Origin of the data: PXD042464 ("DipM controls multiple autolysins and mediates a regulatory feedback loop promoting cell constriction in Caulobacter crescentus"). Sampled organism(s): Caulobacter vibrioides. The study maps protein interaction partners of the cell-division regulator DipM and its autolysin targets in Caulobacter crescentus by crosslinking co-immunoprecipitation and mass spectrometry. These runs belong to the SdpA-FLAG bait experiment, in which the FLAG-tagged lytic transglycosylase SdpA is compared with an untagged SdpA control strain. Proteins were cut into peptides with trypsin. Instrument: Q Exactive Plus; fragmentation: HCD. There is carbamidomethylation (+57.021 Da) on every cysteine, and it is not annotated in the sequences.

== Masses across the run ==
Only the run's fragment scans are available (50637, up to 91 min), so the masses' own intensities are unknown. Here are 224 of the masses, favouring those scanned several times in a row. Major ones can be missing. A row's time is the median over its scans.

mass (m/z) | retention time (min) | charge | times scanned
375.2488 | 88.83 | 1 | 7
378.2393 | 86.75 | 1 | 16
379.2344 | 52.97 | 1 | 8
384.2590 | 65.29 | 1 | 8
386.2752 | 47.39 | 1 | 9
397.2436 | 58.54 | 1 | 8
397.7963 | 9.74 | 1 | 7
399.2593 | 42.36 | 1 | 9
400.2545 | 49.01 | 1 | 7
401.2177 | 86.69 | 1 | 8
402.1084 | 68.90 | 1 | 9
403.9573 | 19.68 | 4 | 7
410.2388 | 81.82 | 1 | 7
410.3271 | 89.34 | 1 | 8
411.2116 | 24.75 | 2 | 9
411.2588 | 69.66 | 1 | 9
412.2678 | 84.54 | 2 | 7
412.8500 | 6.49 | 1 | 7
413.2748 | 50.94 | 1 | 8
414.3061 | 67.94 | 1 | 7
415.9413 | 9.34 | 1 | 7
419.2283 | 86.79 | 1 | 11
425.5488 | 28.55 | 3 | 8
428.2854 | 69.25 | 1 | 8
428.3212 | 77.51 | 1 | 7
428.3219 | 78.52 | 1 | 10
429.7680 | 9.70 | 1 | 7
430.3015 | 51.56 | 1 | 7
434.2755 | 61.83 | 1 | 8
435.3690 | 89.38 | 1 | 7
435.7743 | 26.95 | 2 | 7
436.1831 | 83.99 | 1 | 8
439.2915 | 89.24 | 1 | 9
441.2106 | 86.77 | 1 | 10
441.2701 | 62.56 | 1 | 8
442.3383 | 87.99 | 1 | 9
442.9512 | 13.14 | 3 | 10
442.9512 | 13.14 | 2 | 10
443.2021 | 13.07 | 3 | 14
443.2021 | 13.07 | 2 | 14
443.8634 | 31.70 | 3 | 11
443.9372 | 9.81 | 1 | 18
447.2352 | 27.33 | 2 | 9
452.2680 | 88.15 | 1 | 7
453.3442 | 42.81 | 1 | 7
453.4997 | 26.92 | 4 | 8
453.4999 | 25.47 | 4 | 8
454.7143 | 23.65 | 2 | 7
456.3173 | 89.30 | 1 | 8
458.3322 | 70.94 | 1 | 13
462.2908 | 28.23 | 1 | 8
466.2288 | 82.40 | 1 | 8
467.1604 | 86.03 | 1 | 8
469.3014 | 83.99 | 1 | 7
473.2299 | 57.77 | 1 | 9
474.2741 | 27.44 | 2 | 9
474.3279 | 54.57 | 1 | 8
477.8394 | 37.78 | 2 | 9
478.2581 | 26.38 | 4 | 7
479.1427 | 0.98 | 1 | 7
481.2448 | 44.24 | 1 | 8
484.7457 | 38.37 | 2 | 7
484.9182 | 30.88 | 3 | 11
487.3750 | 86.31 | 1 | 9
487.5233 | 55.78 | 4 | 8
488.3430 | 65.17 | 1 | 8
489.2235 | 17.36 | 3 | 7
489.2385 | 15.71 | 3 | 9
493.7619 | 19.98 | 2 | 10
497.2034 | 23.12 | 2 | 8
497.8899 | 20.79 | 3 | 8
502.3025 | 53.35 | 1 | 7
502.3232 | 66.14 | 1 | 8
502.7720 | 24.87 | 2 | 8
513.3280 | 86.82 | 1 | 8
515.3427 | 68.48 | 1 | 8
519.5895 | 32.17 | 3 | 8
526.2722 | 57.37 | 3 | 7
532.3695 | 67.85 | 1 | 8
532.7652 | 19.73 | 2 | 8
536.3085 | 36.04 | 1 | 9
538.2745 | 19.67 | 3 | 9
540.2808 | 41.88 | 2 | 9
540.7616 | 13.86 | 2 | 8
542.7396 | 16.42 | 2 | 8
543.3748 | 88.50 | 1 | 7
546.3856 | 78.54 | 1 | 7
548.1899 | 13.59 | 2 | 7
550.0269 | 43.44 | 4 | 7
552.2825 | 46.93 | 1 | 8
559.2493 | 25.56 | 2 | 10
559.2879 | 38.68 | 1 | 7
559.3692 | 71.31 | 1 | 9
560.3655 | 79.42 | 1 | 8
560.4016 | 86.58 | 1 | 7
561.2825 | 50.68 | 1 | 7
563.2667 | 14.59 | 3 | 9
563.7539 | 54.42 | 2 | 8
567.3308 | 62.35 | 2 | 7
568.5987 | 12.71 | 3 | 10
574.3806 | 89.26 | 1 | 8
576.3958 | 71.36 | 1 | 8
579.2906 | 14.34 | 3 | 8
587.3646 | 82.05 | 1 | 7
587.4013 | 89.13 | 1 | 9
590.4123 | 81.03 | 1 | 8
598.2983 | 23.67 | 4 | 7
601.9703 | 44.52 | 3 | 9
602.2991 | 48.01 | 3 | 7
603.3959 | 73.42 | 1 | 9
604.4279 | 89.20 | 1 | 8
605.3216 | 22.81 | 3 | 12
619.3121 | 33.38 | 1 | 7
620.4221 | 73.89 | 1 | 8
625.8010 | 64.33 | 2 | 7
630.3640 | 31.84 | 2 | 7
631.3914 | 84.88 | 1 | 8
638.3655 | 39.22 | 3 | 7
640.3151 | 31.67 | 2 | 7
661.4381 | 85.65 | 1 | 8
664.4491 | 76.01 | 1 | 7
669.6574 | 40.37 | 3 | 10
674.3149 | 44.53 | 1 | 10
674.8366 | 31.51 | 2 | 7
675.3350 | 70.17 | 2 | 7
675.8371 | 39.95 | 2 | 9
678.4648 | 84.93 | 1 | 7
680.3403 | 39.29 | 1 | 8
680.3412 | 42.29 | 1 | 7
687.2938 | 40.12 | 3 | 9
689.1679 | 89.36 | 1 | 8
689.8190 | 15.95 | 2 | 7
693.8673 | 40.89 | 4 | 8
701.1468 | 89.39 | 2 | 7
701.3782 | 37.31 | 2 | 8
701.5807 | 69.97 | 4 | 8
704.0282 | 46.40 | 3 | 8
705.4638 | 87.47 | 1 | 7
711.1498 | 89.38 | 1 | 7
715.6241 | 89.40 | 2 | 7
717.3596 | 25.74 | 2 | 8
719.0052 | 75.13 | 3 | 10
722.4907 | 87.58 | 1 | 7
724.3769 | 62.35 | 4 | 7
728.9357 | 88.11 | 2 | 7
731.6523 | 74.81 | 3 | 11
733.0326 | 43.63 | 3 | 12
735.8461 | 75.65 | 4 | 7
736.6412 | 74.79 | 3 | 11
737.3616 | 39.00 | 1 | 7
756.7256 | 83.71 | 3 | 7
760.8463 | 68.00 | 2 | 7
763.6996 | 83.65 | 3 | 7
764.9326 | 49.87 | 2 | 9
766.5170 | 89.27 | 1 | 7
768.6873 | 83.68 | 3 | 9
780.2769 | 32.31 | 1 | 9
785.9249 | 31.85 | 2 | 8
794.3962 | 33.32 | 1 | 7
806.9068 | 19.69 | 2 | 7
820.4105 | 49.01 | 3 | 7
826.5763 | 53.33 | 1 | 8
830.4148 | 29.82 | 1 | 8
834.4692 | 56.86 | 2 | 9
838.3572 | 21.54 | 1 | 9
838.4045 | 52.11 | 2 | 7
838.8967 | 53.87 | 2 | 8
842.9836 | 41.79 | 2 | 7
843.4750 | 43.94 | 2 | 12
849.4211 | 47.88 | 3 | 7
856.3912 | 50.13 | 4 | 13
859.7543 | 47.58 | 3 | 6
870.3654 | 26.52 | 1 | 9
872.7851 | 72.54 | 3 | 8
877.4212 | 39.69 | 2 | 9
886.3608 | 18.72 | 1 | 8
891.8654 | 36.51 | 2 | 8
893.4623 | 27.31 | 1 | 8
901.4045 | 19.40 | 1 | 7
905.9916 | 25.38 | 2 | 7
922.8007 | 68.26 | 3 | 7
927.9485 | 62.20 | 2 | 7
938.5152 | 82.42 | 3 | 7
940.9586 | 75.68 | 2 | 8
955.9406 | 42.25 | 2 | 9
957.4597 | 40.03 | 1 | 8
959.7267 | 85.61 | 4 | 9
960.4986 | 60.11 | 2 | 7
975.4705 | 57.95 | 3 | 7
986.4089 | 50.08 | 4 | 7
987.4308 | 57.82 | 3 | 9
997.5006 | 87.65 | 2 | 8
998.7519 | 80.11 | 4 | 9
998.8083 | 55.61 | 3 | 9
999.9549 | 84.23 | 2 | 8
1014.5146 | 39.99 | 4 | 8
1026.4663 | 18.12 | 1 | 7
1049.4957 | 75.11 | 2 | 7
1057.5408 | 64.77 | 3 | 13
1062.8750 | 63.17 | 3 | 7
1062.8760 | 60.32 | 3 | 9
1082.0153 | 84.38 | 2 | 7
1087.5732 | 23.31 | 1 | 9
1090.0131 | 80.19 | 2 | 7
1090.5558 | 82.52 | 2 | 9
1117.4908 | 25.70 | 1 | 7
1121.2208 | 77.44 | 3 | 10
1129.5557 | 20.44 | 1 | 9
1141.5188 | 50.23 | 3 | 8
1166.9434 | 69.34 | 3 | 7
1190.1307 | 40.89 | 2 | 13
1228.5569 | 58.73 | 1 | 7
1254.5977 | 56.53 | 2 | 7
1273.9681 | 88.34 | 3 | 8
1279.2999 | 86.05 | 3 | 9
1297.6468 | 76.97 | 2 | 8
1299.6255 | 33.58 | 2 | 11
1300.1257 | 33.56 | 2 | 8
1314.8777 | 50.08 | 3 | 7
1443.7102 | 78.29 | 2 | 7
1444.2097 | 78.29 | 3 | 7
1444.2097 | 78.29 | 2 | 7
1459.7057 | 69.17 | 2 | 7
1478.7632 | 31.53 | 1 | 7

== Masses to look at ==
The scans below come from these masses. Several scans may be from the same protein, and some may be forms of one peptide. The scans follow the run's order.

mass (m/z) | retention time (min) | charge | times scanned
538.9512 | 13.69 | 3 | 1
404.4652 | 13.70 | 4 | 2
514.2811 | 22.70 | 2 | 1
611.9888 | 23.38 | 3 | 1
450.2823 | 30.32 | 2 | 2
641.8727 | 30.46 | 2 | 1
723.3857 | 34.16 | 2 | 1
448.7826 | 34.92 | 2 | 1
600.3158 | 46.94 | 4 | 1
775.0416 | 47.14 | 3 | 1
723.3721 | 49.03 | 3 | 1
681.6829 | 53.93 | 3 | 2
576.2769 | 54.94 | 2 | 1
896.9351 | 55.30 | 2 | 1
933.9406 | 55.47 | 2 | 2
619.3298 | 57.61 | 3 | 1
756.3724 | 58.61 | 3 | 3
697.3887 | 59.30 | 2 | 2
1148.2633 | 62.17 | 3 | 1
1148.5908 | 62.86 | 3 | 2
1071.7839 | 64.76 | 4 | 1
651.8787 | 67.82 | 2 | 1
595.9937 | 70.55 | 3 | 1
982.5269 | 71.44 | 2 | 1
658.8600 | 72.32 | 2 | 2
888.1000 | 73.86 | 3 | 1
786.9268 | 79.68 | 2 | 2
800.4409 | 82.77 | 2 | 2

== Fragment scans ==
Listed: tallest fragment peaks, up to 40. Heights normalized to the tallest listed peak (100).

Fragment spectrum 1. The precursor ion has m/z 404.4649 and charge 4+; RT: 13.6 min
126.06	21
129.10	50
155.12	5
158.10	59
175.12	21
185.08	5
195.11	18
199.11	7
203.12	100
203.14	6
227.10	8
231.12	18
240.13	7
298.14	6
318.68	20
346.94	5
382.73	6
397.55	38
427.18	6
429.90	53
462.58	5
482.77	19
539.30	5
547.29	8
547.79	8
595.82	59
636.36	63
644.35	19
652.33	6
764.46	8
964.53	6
Interpreted peaks: 175.12 [y1]; 539.30 [y4]; 636.36 [y5]; 318.68 [y5 2+]; 764.46 [y6]; 382.73 [y6 2+]; 964.53 [y8]; 482.77 [y8 2+]; 547.29 [y9 2+]; 595.82 [y10 2+]; 397.55 [y10 3+]; 644.35 [y11 2+]; 429.90 [y11 3+]; 346.94 [y12 4+]; 231.12 [b2]; 203.12 [a2]; 195.11 [PP internal]; 199.11 [PE-CO internal]; 227.10 [PE internal]; 298.14 [PEA internal]; 427.18 [PEAE internal]; 652.33 [PPEAEK internal]; 547.79 [y9 2+ isotope]
Peptide matches:
* MVPPPEAEKPQHVR (0.99)

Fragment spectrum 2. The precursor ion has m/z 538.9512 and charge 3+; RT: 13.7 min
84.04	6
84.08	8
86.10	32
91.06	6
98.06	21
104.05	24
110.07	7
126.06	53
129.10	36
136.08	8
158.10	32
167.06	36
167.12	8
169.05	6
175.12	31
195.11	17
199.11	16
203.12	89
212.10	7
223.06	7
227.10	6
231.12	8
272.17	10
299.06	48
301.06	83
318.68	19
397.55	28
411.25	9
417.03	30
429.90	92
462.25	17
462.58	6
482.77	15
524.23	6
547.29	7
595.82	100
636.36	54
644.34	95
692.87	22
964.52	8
Same neutral mass as scan 1, at another charge and at about the same time. Shared peaks include that scan's y1, y5, y5 2+, y8 2+, y9 2+, y10 2+, y11 2+ and y11 3+.
Interpreted peaks: 175.12 [y1]; 411.25 [y3]; 636.36 [y5]; 318.68 [y5 2+]; 482.77 [y8 2+]; 547.29 [y9 2+]; 595.82 [y10 2+]; 644.34 [y11 2+]; 429.90 [y11 3+]; 692.87 [y12 2+]; 462.25 [y12 3+]; 231.12 [b2]; 203.12 [a2]; 167.12 [PP-CO internal]; 195.11 [PP internal]; 199.11 [PE-CO internal]; 227.10 [PE internal]; 524.23 [PPEAE internal]; 84.04 [immonium E-H2O]; 84.08 [immonium K-NH3]; 104.05 [immonium M]; 110.07 [immonium H]
Peptide matches:
* MVPPPEAEKPQHVR (0.99)

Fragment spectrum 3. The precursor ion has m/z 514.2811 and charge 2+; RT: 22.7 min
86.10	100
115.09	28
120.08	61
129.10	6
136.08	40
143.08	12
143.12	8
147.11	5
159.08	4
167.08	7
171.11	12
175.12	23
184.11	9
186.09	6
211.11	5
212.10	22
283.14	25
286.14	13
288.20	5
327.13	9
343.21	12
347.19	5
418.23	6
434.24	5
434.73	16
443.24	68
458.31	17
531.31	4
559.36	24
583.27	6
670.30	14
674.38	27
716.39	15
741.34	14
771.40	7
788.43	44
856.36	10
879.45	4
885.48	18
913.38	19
Interpreted peaks: 175.12 [y1]; 288.20 [y2]; 458.31 [y4]; 559.36 [y5]; 674.38 [y6]; 788.43 [y7]; 885.48 [y8]; 443.24 [y8 2+]; 143.08 [b2]; 771.40 [y7-NH3]; 434.24 [y8-H2O 2+]; 434.73 [y8-NH3 2+]; 115.09 [a2]; 159.08 [TG internal]; 184.11 [PN-CO internal]; 212.10 [PN internal]; 327.13 [PND internal]; 86.10 [immonium L/I]
Peptide matches:
* AAPNDTGLLR (0.99)
Probably mixed in: LGDASYNMR, charge 2, m/z 513.74; its peaks: 171.11 [b2]; 286.14 [b3]; 583.27 [y4]; 670.30 [y5]; 741.34 [y6]; 856.36 [y7]; 913.38 [y8]

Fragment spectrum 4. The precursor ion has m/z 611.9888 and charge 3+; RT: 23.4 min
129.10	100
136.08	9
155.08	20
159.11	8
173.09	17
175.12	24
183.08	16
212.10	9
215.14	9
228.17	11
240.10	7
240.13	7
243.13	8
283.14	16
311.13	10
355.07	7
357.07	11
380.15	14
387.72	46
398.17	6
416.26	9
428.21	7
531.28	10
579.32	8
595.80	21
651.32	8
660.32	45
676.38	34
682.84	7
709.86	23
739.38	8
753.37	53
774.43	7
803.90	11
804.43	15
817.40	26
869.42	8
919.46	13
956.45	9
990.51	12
Interpreted peaks: 175.12 [y1]; 416.26 [y4]; 676.38 [y6]; 919.46 [y8]; 682.84 [y12 2+]; 739.38 [y13 2+]; 803.90 [y14 2+]; 228.17 [b2]; 709.86 [b12 2+]; 136.08 [immonium Y]
Peptide matches:
* VKEIMDKADQPYAGLR (0.99)

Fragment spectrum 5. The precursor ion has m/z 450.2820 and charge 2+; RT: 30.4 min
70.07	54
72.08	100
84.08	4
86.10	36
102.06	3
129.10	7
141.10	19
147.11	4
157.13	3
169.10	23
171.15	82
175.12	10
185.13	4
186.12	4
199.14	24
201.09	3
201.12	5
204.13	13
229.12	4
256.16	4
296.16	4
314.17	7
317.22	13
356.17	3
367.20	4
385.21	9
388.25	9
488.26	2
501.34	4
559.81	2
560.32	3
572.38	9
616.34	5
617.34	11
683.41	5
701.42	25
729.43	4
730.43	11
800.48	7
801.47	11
Interpreted peaks: 147.11 [y1]; 204.13 [y2]; 317.22 [y3]; 388.25 [y4]; 501.34 [y5]; 572.38 [y6]; 701.42 [y7]; 800.48 [y8]; 199.14 [b2]; 129.10 [y1-H2O]; 186.12 [y2-H2O]; 683.41 [y7-H2O]; 171.15 [a2]; 157.13 [AL-CO internal]; 185.13 [AL internal]; 201.09 [EA internal]; 201.12 [VE-CO internal]; 229.12 [VE internal]; 256.16 [ALA internal]; 296.16 [EAL-H2O internal]; 314.17 [EAL internal]; 385.21 [EALA internal]; 72.08 [immonium V]; 84.08 [immonium K-NH3]; 86.10 [immonium L/I]; 102.06 [immonium E]
Peptide matches:
* VVEALALGK (0.99)

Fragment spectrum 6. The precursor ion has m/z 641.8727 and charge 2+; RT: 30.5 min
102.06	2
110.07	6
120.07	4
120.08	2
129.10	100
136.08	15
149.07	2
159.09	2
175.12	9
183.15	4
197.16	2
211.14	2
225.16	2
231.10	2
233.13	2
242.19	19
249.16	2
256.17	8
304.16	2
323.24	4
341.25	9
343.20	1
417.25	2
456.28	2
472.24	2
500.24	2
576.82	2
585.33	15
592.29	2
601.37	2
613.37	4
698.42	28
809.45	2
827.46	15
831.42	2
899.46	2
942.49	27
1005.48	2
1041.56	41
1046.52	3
Interpreted peaks: 175.12 [y1]; 304.16 [y2]; 417.25 [y3]; 601.37 [y5]; 698.42 [y6]; 827.46 [y7]; 942.49 [y8]; 1041.56 [y9]; 242.19 [b2]; 341.25 [b3]; 456.28 [b4]; 585.33 [b5]; 809.45 [y7-H2O]; 576.82 [y10-NH3 2+]; 225.16 [b2-NH3]; 323.24 [b3-H2O]; 343.20 [KVD internal]; 472.24 [KVDE internal]; 102.06 [immonium E]
Peptide matches:
* LKVDEPALIER (0.99)

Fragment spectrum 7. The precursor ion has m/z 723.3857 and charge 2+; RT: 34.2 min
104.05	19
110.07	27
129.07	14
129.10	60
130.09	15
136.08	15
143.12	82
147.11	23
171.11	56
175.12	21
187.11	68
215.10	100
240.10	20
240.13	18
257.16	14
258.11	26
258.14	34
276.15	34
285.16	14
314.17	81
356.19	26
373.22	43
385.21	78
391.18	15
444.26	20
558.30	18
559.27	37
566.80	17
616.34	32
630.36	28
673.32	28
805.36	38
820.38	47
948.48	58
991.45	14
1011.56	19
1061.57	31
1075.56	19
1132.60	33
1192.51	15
Interpreted peaks: 147.11 [y1]; 276.15 [y2]; 391.18 [y3]; 559.27 [y5]; 673.32 [y6]; 820.38 [y7]; 948.48 [y8]; 1061.57 [y9]; 1132.60 [y10]; 566.80 [y10 2+]; 616.34 [y11 2+]; 215.10 [b2]; 314.17 [b3]; 385.21 [b4]; 444.26 [b8 2+]; 129.10 [y1-H2O]; 130.09 [y1-NH3]; 258.14 [y2-H2O]; 187.11 [a2]
Peptide matches:
* DVVAIKFNPADEK (0.99)
Probably mixed in: AVAGGVASVMMNSGQSCNAPTR, charge 3, m/z 722.34; its peaks: 171.11 [b2]; 175.12 [y1]; 356.19 [b5]; 373.22 [y3]; 558.30 [y5]; 805.36 [y7]

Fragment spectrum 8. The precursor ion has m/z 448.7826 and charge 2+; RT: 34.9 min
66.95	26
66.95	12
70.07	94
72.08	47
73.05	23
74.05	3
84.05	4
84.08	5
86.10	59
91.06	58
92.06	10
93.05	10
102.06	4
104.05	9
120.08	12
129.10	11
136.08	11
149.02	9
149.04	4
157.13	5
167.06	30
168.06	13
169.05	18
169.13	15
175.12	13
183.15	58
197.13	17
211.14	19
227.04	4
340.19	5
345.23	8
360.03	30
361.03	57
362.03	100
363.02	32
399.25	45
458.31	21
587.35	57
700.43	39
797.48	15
Interpreted peaks: 175.12 [y1]; 345.23 [y3]; 458.31 [y4]; 587.35 [y5]; 700.43 [y6]; 797.48 [y7]; 399.25 [y7 2+]; 197.13 [b2]; 169.13 [a2]; 183.15 [PI-CO internal]; 211.14 [PI internal]; 340.19 [PIE internal]; 70.07 [immonium P]; 72.08 [immonium V]; 84.05 [immonium E-H2O]; 86.10 [immonium L/I]; 102.06 [immonium E]
Peptide matches:
* VPIEIAVR (0.99)

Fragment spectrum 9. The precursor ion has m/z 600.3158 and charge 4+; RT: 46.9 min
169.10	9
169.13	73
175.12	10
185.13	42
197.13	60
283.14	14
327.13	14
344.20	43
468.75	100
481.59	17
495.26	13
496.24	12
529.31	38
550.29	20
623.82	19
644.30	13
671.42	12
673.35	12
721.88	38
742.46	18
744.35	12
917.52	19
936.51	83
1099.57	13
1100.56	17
Interpreted peaks: 175.12 [y1]; 936.51 [y9]; 468.75 [y9 2+]; 1099.57 [y10]; 550.29 [y10 2+]; 623.82 [y11 2+]; 673.35 [y12 2+]; 721.88 [y13 2+]; 481.59 [y13 3+]; 644.30 [b6]; 495.26 [b5-H2O]; 496.24 [b5-NH3]; 169.13 [VP-CO internal]; 185.13 [AL internal]; 197.13 [VP internal]; 344.20 [PVF internal]
Peptide matches:
* QAALEMVGGVPVFYPEAHKGAAR (0.90)

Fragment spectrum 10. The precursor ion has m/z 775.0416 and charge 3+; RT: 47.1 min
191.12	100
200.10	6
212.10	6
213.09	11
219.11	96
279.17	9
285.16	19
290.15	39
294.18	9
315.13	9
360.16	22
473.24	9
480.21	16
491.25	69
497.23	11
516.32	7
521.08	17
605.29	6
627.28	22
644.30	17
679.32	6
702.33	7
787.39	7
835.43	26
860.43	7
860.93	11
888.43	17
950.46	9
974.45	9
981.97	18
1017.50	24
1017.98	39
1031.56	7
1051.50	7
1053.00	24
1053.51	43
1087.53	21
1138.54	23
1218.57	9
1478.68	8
Interpreted peaks: 294.18 [y2]; 787.39 [y6]; 888.43 [y7]; 1218.57 [y10]; 1478.68 [y12]; 860.43 [y14 2+]; 981.97 [y17 2+]; 1017.50 [y18 2+]; 1053.00 [y19 2+]; 219.11 [b2]; 290.15 [b3]; 1087.53 [b11-H2O]; 191.12 [a2]; 200.10 [AQ internal]; 315.13 [AGAD internal]; 860.93 [y14 2+ isotope]
Peptide matches:
* AFAAGADIKEMSDKTYAQMFK (0.90)

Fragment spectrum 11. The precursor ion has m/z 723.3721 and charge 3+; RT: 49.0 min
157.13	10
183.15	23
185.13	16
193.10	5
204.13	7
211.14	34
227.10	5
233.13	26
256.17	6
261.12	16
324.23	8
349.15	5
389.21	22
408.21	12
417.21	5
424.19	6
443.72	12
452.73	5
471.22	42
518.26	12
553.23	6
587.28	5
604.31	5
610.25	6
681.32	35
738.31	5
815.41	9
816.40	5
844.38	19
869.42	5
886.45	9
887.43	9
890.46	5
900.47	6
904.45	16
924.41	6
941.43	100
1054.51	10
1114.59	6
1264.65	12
Interpreted peaks: 204.13 [y2]; 389.21 [y4]; 518.26 [y5]; 681.32 [y6]; 844.38 [y7]; 941.43 [y8]; 471.22 [y8 2+]; 1054.51 [y9]; 1264.65 [y11]; 185.13 [b2]; 256.17 [b3]; 604.31 [b6]; 904.45 [b9]; 1114.59 [b11]; 924.41 [y8-NH3]; 587.28 [b6-NH3]; 815.41 [b8-H2O]; 886.45 [b9-H2O]; 887.43 [b9-NH3]; 157.13 [a2]; 183.15 [PL-CO internal]; 211.14 [PL internal]; 233.13 [PY-CO internal]; 261.12 [PY internal]; 324.23 [PLL internal]; 349.15 [AYN internal]; 424.19 [PYY internal]; 553.23 [PYYE internal]; 610.25 [PYYEG internal]; 738.31 [PYYEGQ internal]
Peptide matches:
* LAAYNAQTAPLLPYYEGQGK (0.99)

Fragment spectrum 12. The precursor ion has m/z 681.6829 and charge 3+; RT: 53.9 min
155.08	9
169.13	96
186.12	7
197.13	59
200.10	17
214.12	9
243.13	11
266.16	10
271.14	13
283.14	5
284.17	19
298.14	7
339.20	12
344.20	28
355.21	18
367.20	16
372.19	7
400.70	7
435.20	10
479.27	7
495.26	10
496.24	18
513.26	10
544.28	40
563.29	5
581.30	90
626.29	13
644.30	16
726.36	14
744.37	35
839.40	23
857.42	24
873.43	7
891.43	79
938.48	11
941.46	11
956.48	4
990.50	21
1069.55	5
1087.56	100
Compared with scan 9, this peptide measures about 355.21 Da lighter. The peaks in common include scan 9's b6. Shifted by that mass, divided by the ion's charge: scan 9's y9 to 581.30 (y5 here), y10 to 744.37 (y6 here), y13 2+ to 544.28 (y9 2+ here).
Interpreted peaks: 284.17 [y2]; 355.21 [y3]; 581.30 [y5]; 744.37 [y6]; 891.43 [y7]; 990.50 [y8]; 1087.56 [y9]; 544.28 [y9 2+]; 200.10 [b2]; 271.14 [b3]; 513.26 [b5]; 644.30 [b6]; 857.42 [b9]; 266.16 [y2-H2O]; 563.29 [y5-H2O]; 873.43 [y7-H2O]; 1069.55 [y9-H2O]; 367.20 [b4-NH3]; 495.26 [b5-H2O]; 496.24 [b5-NH3]; 626.29 [b6-H2O]; 726.36 [b7-NH3]; 839.40 [b9-H2O]; 938.48 [b10-H2O]; 169.13 [VP-CO internal]; 197.13 [VP internal]; 214.12 [VGG internal]; 243.13 [LE internal]; 298.14 [PEA internal]; 344.20 [PVF internal]; 435.20 [PEAH internal]
Peptide matches:
* QAALEMVGGVPVFYPEAHK (0.99)

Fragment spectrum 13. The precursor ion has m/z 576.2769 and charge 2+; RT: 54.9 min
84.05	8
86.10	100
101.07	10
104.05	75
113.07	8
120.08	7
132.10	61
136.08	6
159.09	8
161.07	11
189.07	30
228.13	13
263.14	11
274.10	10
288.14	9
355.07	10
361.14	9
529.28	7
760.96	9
Interpreted peaks: 132.10 [y1]; 263.14 [y2]; 189.07 [b2]; 288.14 [b3]; 529.28 [b5]; 161.07 [a2]; 228.13 [VQ internal]; 274.10 [TGD internal]; 361.14 [STGD internal]; 84.05 [immonium Q-NH3]; 86.10 [immonium L/I]; 101.07 [immonium Q]; 104.05 [immonium M]
Peptide matches:
* GMVQLSTGDML (0.99)

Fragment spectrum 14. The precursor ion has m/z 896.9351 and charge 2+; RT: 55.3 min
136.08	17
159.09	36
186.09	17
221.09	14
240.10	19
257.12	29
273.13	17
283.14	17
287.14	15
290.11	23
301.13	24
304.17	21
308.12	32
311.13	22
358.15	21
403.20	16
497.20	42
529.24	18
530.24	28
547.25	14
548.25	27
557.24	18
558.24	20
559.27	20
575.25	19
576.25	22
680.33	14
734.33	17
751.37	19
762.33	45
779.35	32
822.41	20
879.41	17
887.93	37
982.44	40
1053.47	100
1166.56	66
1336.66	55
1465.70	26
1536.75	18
Interpreted peaks: 304.17 [y2]; 680.33 [y6]; 751.37 [y7]; 822.41 [y8]; 982.44 [y9]; 1053.47 [y10]; 1166.56 [y11]; 1336.66 [y13]; 1465.70 [y14]; 1536.75 [y15]; 186.09 [b2]; 257.12 [b3]; 287.14 [y2-NH3]; 240.10 [b3-NH3]; 311.13 [b4-NH3]; 497.20 [b6-NH3]; 887.93 [prec-H2O 2+]
Peptide matches:
* QGAAEGLIACAATFAGER (0.99)

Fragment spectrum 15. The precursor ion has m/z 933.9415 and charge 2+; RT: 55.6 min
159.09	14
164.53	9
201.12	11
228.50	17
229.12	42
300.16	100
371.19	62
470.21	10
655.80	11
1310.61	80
Interpreted peaks: 470.21 [y3]; 1310.61 [y12]; 655.80 [y12 2+]; 229.12 [b2]; 300.16 [b3]; 371.19 [b4]; 201.12 [a2]; 159.09 [immonium W]
Peptide matches:
* DLAAWPGVNSASVEHQW (0.90)

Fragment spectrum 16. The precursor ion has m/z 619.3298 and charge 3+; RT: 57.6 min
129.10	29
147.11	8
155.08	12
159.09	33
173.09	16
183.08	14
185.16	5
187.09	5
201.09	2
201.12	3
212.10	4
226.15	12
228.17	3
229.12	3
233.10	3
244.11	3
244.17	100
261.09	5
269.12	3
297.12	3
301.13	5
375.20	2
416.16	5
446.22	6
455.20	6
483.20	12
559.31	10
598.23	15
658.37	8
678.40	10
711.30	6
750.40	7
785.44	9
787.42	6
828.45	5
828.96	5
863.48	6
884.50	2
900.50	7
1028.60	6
Interpreted peaks: 147.11 [y1]; 244.17 [y2]; 446.22 [y4]; 559.31 [y5]; 658.37 [y6]; 787.42 [y7]; 900.50 [y8]; 1028.60 [y9]; 678.40 [y12 2+]; 828.45 [y15 2+]; 201.09 [b2]; 129.10 [y1-H2O]; 226.15 [y2-H2O]; 183.08 [b2-H2O]; 297.12 [b4-H2O]; 483.20 [b5-H2O]; 598.23 [b6-H2O]; 711.30 [b7-H2O]; 173.09 [a2]; 201.12 [LS internal]; 228.17 [VK internal]; 229.12 [DL internal]; 244.11 [GW internal]; 301.13 [GGW internal]; 416.16 [GGWD internal]; 159.09 [immonium W]
Peptide matches:
* EAGGWDLVKLEVLSDPK (0.99)

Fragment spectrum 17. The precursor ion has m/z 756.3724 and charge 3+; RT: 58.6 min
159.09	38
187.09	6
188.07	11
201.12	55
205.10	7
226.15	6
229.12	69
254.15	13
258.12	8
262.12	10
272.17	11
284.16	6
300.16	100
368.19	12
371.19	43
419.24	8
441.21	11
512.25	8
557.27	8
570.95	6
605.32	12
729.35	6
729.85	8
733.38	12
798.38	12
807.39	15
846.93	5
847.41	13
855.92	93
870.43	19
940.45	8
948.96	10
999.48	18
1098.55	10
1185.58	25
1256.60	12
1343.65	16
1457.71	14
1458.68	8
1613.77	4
Relative to scan 15, the neutral mass is about 400.23 Da heavier. The peaks in common include scan 15's b2, b3 and b4. Shifted by that mass, divided by the ion's charge: scan 15's y3 to 870.43 (y6 here), y12 2+ to 855.92 (y15 2+ here).
Interpreted peaks: 272.17 [y2]; 419.24 [y3]; 605.32 [y4]; 733.38 [y5]; 870.43 [y6]; 999.48 [y7]; 1098.55 [y8]; 1185.58 [y9]; 1256.60 [y10]; 1343.65 [y11]; 1457.71 [y12]; 729.35 [y12 2+]; 1613.77 [y14]; 807.39 [y14 2+]; 855.92 [y15 2+]; 948.96 [y16 2+]; 229.12 [b2]; 300.16 [b3]; 371.19 [b4]; 557.27 [b5]; 798.38 [y14-H2O 2+]; 846.93 [y15-H2O 2+]; 847.41 [y15-NH3 2+]; 940.45 [y16-NH3 2+]; 201.12 [a2]; 254.15 [PGV internal]; 258.12 [AW internal]; 368.19 [PGVN internal]; 159.09 [immonium W]; 729.85 [y12 2+ isotope]
Peptide matches:
* DLAAWPGVNSASVEHQWFRP (0.99)

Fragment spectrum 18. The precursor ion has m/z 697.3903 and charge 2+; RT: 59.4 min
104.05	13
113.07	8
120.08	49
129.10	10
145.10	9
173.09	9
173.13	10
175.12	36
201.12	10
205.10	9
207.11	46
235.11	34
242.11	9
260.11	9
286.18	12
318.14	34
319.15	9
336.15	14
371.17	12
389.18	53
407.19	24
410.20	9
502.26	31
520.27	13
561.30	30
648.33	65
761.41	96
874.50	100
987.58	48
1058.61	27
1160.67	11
Interpreted peaks: 175.12 [y1]; 561.30 [y5]; 648.33 [y6]; 761.41 [y7]; 874.50 [y8]; 987.58 [y9]; 1058.61 [y10]; 235.11 [b2]; 336.15 [b3]; 407.19 [b4]; 520.27 [b5]; 318.14 [b3-H2O]; 389.18 [b4-H2O]; 502.26 [b5-H2O]; 207.11 [a2]; 145.10 [TA-CO internal]; 173.09 [TA internal]; 173.13 [LS-CO internal]; 201.12 [LS internal]; 286.18 [TAL internal]; 120.08 [immonium F]
Peptide matches:
* SFTALLLSGEISR (0.99)

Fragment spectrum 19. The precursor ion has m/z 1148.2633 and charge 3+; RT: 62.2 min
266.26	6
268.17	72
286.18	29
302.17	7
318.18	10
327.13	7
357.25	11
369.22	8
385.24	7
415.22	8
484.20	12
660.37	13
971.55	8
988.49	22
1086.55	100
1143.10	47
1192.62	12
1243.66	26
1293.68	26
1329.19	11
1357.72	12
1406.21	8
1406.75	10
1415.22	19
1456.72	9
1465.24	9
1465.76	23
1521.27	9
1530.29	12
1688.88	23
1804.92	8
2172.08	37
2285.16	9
Interpreted peaks: 318.18 [y3]; 660.37 [y6]; 971.55 [y9]; 1688.88 [y15]; 988.49 [y18 2+]; 2172.08 [y20]; 1086.55 [y20 2+]; 2285.16 [y21]; 1143.10 [y21 2+]; 1192.62 [y22 2+]; 1293.68 [y24 2+]; 1329.19 [y25 2+]; 1357.72 [y26 2+]; 1465.24 [y28 2+]; 286.18 [b3]; 385.24 [b4]; 1406.21 [y27-NH3 2+]; 1456.72 [y28-NH3 2+]; 1521.27 [y29-NH3 2+]; 268.17 [b3-H2O]; 357.25 [a4]; 302.17 [TTV internal]; 415.22 [SVVE internal]; 484.20 [PVGDD internal]; 1465.76 [y28 2+ isotope]
Peptide matches:
* VSVVETNGATTVLPVGDDGEFDRLPTLTQLNGK (0.90)

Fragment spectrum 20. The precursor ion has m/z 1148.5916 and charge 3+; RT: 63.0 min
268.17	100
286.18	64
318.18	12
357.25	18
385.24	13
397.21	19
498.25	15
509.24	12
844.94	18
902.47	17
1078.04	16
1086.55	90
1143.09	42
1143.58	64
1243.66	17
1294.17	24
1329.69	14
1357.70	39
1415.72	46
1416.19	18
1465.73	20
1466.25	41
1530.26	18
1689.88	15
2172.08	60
Interpreted peaks: 318.18 [y3]; 844.94 [y15 2+]; 902.47 [y16 2+]; 2172.08 [y20]; 1086.55 [y20 2+]; 1143.09 [y21 2+]; 1357.70 [y26 2+]; 1465.73 [y28 2+]; 1530.26 [y29 2+]; 286.18 [b3]; 385.24 [b4]; 1078.04 [y20-NH3 2+]; 268.17 [b3-H2O]; 357.25 [a4]; 1143.58 [y21 2+ isotope]
Peptide matches:
* VSVVETN(+0.98)GATTVLPVGDDGEFDRLPTLTQLNGK (0.40)
* anything else (0.60)

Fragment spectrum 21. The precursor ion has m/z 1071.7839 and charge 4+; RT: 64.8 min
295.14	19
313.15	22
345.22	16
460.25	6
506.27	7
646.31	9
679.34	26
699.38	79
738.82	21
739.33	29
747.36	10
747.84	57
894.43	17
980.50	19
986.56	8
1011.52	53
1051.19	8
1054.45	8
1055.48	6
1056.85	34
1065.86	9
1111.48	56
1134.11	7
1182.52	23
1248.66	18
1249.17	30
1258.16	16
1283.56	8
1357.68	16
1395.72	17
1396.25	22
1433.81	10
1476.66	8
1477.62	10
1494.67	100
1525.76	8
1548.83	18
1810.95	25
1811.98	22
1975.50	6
Interpreted peaks: 345.22 [y3]; 460.25 [y4]; 646.31 [y6]; 747.36 [y7]; 894.43 [y8]; 1054.45 [y9]; 1111.48 [y10]; 1182.52 [y11]; 1283.56 [y12]; 1494.67 [y14]; 747.84 [y14 2+]; 699.38 [b6]; 1011.52 [b9]; 506.27 [b9 2+]; 1433.81 [b13]; 1548.83 [b14]; 1810.95 [b16]; 1395.72 [b24 2+]; 1476.66 [y14-H2O]; 1477.62 [y14-NH3]; 738.82 [y14-H2O 2+]; 739.33 [y14-NH3 2+]; 1248.66 [b22-H2O 2+]; 1249.17 [b22-NH3 2+]; 295.14 [PSQ-H2O internal]; 313.15 [PSQ internal]
Peptide matches:
* RVNLTDPSQPLLVDYVKPTEFTYLPNTAGCFTGEDAVR (0.90)

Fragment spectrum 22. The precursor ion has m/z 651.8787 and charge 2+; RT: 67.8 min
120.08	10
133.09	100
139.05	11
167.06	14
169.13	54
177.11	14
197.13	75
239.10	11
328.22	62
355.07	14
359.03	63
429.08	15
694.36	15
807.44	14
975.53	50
Interpreted peaks: 328.22 [y3]; 694.36 [b6]; 807.44 [b7]; 975.53 [b9]; 120.08 [immonium F]
Peptide matches:
* KFSISMIPAPVL (0.90)

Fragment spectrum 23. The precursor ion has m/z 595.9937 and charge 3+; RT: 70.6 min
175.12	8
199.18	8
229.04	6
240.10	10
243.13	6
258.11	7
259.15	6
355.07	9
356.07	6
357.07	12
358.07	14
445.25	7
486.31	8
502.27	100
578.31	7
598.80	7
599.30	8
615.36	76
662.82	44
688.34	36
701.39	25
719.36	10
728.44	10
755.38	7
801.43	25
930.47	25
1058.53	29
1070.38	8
Interpreted peaks: 175.12 [y1]; 445.25 [y4]; 502.27 [y5]; 615.36 [y6]; 728.44 [y7]; 688.34 [b6]; 801.43 [b7]; 930.47 [b8]; 1058.53 [b9]; 240.10 [EQ-H2O internal]; 243.13 [LE internal]; 258.11 [EQ internal]
Peptide matches:
* GREMTILEQLLGNVGR (0.99)

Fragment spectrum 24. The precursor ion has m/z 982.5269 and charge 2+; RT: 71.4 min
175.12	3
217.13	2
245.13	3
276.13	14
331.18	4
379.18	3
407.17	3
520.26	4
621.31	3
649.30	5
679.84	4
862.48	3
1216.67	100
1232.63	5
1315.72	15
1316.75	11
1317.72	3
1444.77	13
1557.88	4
Interpreted peaks: 175.12 [y1]; 862.48 [y8]; 1216.67 [y12]; 1315.72 [y13]; 1444.77 [y14]; 276.13 [b3]; 407.17 [b4]; 520.26 [b5]; 649.30 [b6]; 379.18 [a4]; 621.31 [a6]; 217.13 [ML-CO internal]; 245.13 [ML internal]
Peptide matches:
* AGFMLEVPASVVASYAPVR (0.90)

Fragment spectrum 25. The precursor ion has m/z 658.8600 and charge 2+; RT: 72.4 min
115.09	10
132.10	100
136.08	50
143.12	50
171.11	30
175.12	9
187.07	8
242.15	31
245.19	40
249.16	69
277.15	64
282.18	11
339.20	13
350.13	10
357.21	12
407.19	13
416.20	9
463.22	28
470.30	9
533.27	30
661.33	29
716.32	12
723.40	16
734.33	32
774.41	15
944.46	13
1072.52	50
Interpreted peaks: 132.10 [y1]; 245.19 [y2]; 277.15 [b2]; 463.22 [b4]; 734.33 [b7]; 944.46 [b9]; 1072.52 [b11]; 716.32 [b7-H2O]; 249.16 [a2]; 143.12 [GL-CO internal]; 171.11 [GL internal]; 242.15 [LAG internal]; 282.18 [PLA internal]; 339.20 [PLAG internal]; 350.13 [YAD internal]; 136.08 [immonium Y]
Peptide matches:
* LYADPSSPLAGLI (0.99)

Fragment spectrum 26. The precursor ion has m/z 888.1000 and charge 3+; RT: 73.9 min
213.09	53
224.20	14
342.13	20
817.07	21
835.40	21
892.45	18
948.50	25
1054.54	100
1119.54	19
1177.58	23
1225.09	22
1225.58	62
Interpreted peaks: 835.40 [y13 2+]; 948.50 [y15 2+]; 1054.54 [y17 2+]; 1225.09 [y20 2+]; 817.07 [y20 3+]; 213.09 [PD internal]; 342.13 [PDE internal]
Peptide matches:
* VNPDEPDLLNFLGYSWIDRNER (0.60)
* anything else (0.40)

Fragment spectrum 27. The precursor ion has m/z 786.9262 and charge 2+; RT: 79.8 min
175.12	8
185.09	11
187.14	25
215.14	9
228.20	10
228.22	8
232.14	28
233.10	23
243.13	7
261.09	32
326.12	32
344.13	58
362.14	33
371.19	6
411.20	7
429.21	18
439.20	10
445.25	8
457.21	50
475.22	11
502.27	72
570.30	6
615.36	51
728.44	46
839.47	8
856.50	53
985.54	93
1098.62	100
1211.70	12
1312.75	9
Compared with scan 23, the neutral mass is about 213.12 Da lighter. Recurring here: that scan's y1, y4, y5, y6 and y7. Shifted by that mass: that scan's b6 to 475.22 (b4 here).
Interpreted peaks: 175.12 [y1]; 232.14 [y2]; 445.25 [y4]; 502.27 [y5]; 615.36 [y6]; 728.44 [y7]; 856.50 [y8]; 985.54 [y9]; 1098.62 [y10]; 1211.70 [y11]; 1312.75 [y12]; 261.09 [b2]; 362.14 [b3]; 475.22 [b4]; 839.47 [y8-NH3]; 344.13 [b3-H2O]; 457.21 [b4-H2O]; 570.30 [b5-H2O]; 233.10 [a2]; 187.14 [TI-CO internal]; 215.14 [TI internal]; 243.13 [LE internal]; 371.19 [LEQ internal]
Peptide matches:
* EMTILEQLLGNVGR (0.99)

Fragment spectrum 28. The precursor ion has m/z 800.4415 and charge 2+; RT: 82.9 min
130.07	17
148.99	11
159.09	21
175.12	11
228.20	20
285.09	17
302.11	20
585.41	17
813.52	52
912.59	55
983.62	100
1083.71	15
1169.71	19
Interpreted peaks: 175.12 [y1]; 585.41 [y5]; 813.52 [y7]; 912.59 [y8]; 983.62 [y9]; 1169.71 [y11]; 302.11 [b2]; 159.09 [immonium W]
Peptide matches:
* WDESVAVLDLLLAR (0.99)

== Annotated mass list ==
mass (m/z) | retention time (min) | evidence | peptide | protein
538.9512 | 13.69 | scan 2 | MVPPPEAEKPQHVR | Iron-sulfur cluster carrier protein (A0A0H3CBE0)
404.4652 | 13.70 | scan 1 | MVPPPEAEKPQHVR | Iron-sulfur cluster carrier protein (A0A0H3CBE0)
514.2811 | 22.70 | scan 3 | AAPNDTGLLR | Tetratricopeptide repeat family protein (A0A0H3C996)
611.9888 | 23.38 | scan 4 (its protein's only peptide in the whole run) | VKEIMDKADQPYAGLR | HesB protein family (A0A0H3C942) (rests on one peptide)
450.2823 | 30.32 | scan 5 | VVEALALGK | Tetratricopeptide repeat family protein (A0A0H3C996)
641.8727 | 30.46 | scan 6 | LKVDEPALIER | adk
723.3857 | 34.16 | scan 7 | DVVAIKFNPADEK | bamE
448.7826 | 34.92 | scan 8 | VPIEIAVR | Iron-sulfur cluster carrier protein (A0A0H3CBE0)
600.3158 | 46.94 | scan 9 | QAALEMVGGVPVFYPEAHKGAAR | DUF2987 domain-containing protein (A0A0H3C8T8)
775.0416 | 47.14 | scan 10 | AFAAGADIKEMSDKTYAQMFK | enoyl-CoA hydratase (A0A0H3C490)
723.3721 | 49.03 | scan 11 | LAAYNAQTAPLLPYYEGQGK | adk
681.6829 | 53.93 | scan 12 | QAALEMVGGVPVFYPEAHK | DUF2987 domain-containing protein (A0A0H3C8T8)
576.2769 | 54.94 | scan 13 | GMVQLSTGDML | adk
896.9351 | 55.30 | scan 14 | QGAAEGLIACAATFAGER | Tetratricopeptide repeat family protein (A0A0H3C996)
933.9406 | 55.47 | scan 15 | DLAAWPGVNSASVEHQW | Uncharacterized protein (A0A0H3C754)
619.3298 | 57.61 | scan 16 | EAGGWDLVKLEVLSDPK | thiG
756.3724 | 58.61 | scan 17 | DLAAWPGVNSASVEHQWFRP | Uncharacterized protein (A0A0H3C754)
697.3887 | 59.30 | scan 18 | SFTALLLSGEISR | Tetratricopeptide repeat family protein (A0A0H3C996)
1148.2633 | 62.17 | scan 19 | VSVVETNGATTVLPVGDDGEFDRLPTLTQLNGK | DUF2987 domain-containing protein (A0A0H3C8T8)
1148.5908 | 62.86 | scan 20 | VSVVETN(+0.98)GATTVLPVGDDGEFDRLPTLTQLNGK (only a guess) | DUF2987 domain-containing protein (A0A0H3C8T8), if the peptide is right
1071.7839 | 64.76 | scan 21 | RVNLTDPSQPLLVDYVKPTEFTYLPNTAGCFTGEDAVR | thiG
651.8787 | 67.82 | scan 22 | KFSISMIPAPVL | DUF2987 domain-containing protein (A0A0H3C8T8)
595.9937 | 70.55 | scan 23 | GREMTILEQLLGNVGR | bamE
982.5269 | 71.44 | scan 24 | AGFMLEVPASVVASYAPVR | Iron-sulfur cluster carrier protein (A0A0H3CBE0)
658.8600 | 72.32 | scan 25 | LYADPSSPLAGLI | thiG
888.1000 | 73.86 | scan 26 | VNPDEPDLLNFLGYSWIDRNER (uncertain) | Tetratricopeptide repeat family protein (A0A0H3C996), if the peptide is right
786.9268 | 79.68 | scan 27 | EMTILEQLLGNVGR | bamE
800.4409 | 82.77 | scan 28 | WDESVAVLDLLLAR | Tetratricopeptide repeat family protein (A0A0H3C996)

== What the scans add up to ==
- Scans 1, 2, 8 and 24: 3 peptides of Iron-sulfur cluster carrier protein (CCNA_02180, A0A0H3CBE0). These scans cover residues 40-58, 103-116 and 324-331 of its 366 residues.
- Scans 3, 5, 14, 18 and 28: 5 peptides of Tetratricopeptide repeat family protein (CCNA_01396, A0A0H3C996). These scans cover residues 84-96, 120-128, 243-252, 271-288 and 392-405 of its 576 residues. Scan 26 may belong here too.
- Scans 6, 11 and 13: 3 peptides of Adenylate kinase (adk, B8H4F5). These scans cover residues 25-35, 113-123 and 145-164 of its 191 residues.
- Scans 7, 23 and 27: 3 peptides of Beta-barrel assembly machine (BAM) protein BamE (bamE, A0A0H3C826). These scans cover residues 89-101 and 127-142 of its 160 residues.
- Scans 9, 12, 19 and 22: 4 peptides of DUF2987 domain-containing protein (CCNA_02338, A0A0H3C8T8). These scans cover residues 74-106, 118-129 and 186-208 of its 225 residues. Scan 20 may belong here too.
- Scans 15 and 17: 2 peptides of Uncharacterized protein (CCNA_01093, A0A0H3C754). These scans cover residues 79-98 of its 98 residues.
- Scans 16, 21 and 25: 3 peptides of Thiazole synthase (thiG, B8GWN0). These scans cover residues 60-97, 104-120 and 257-269 of its 269 residues.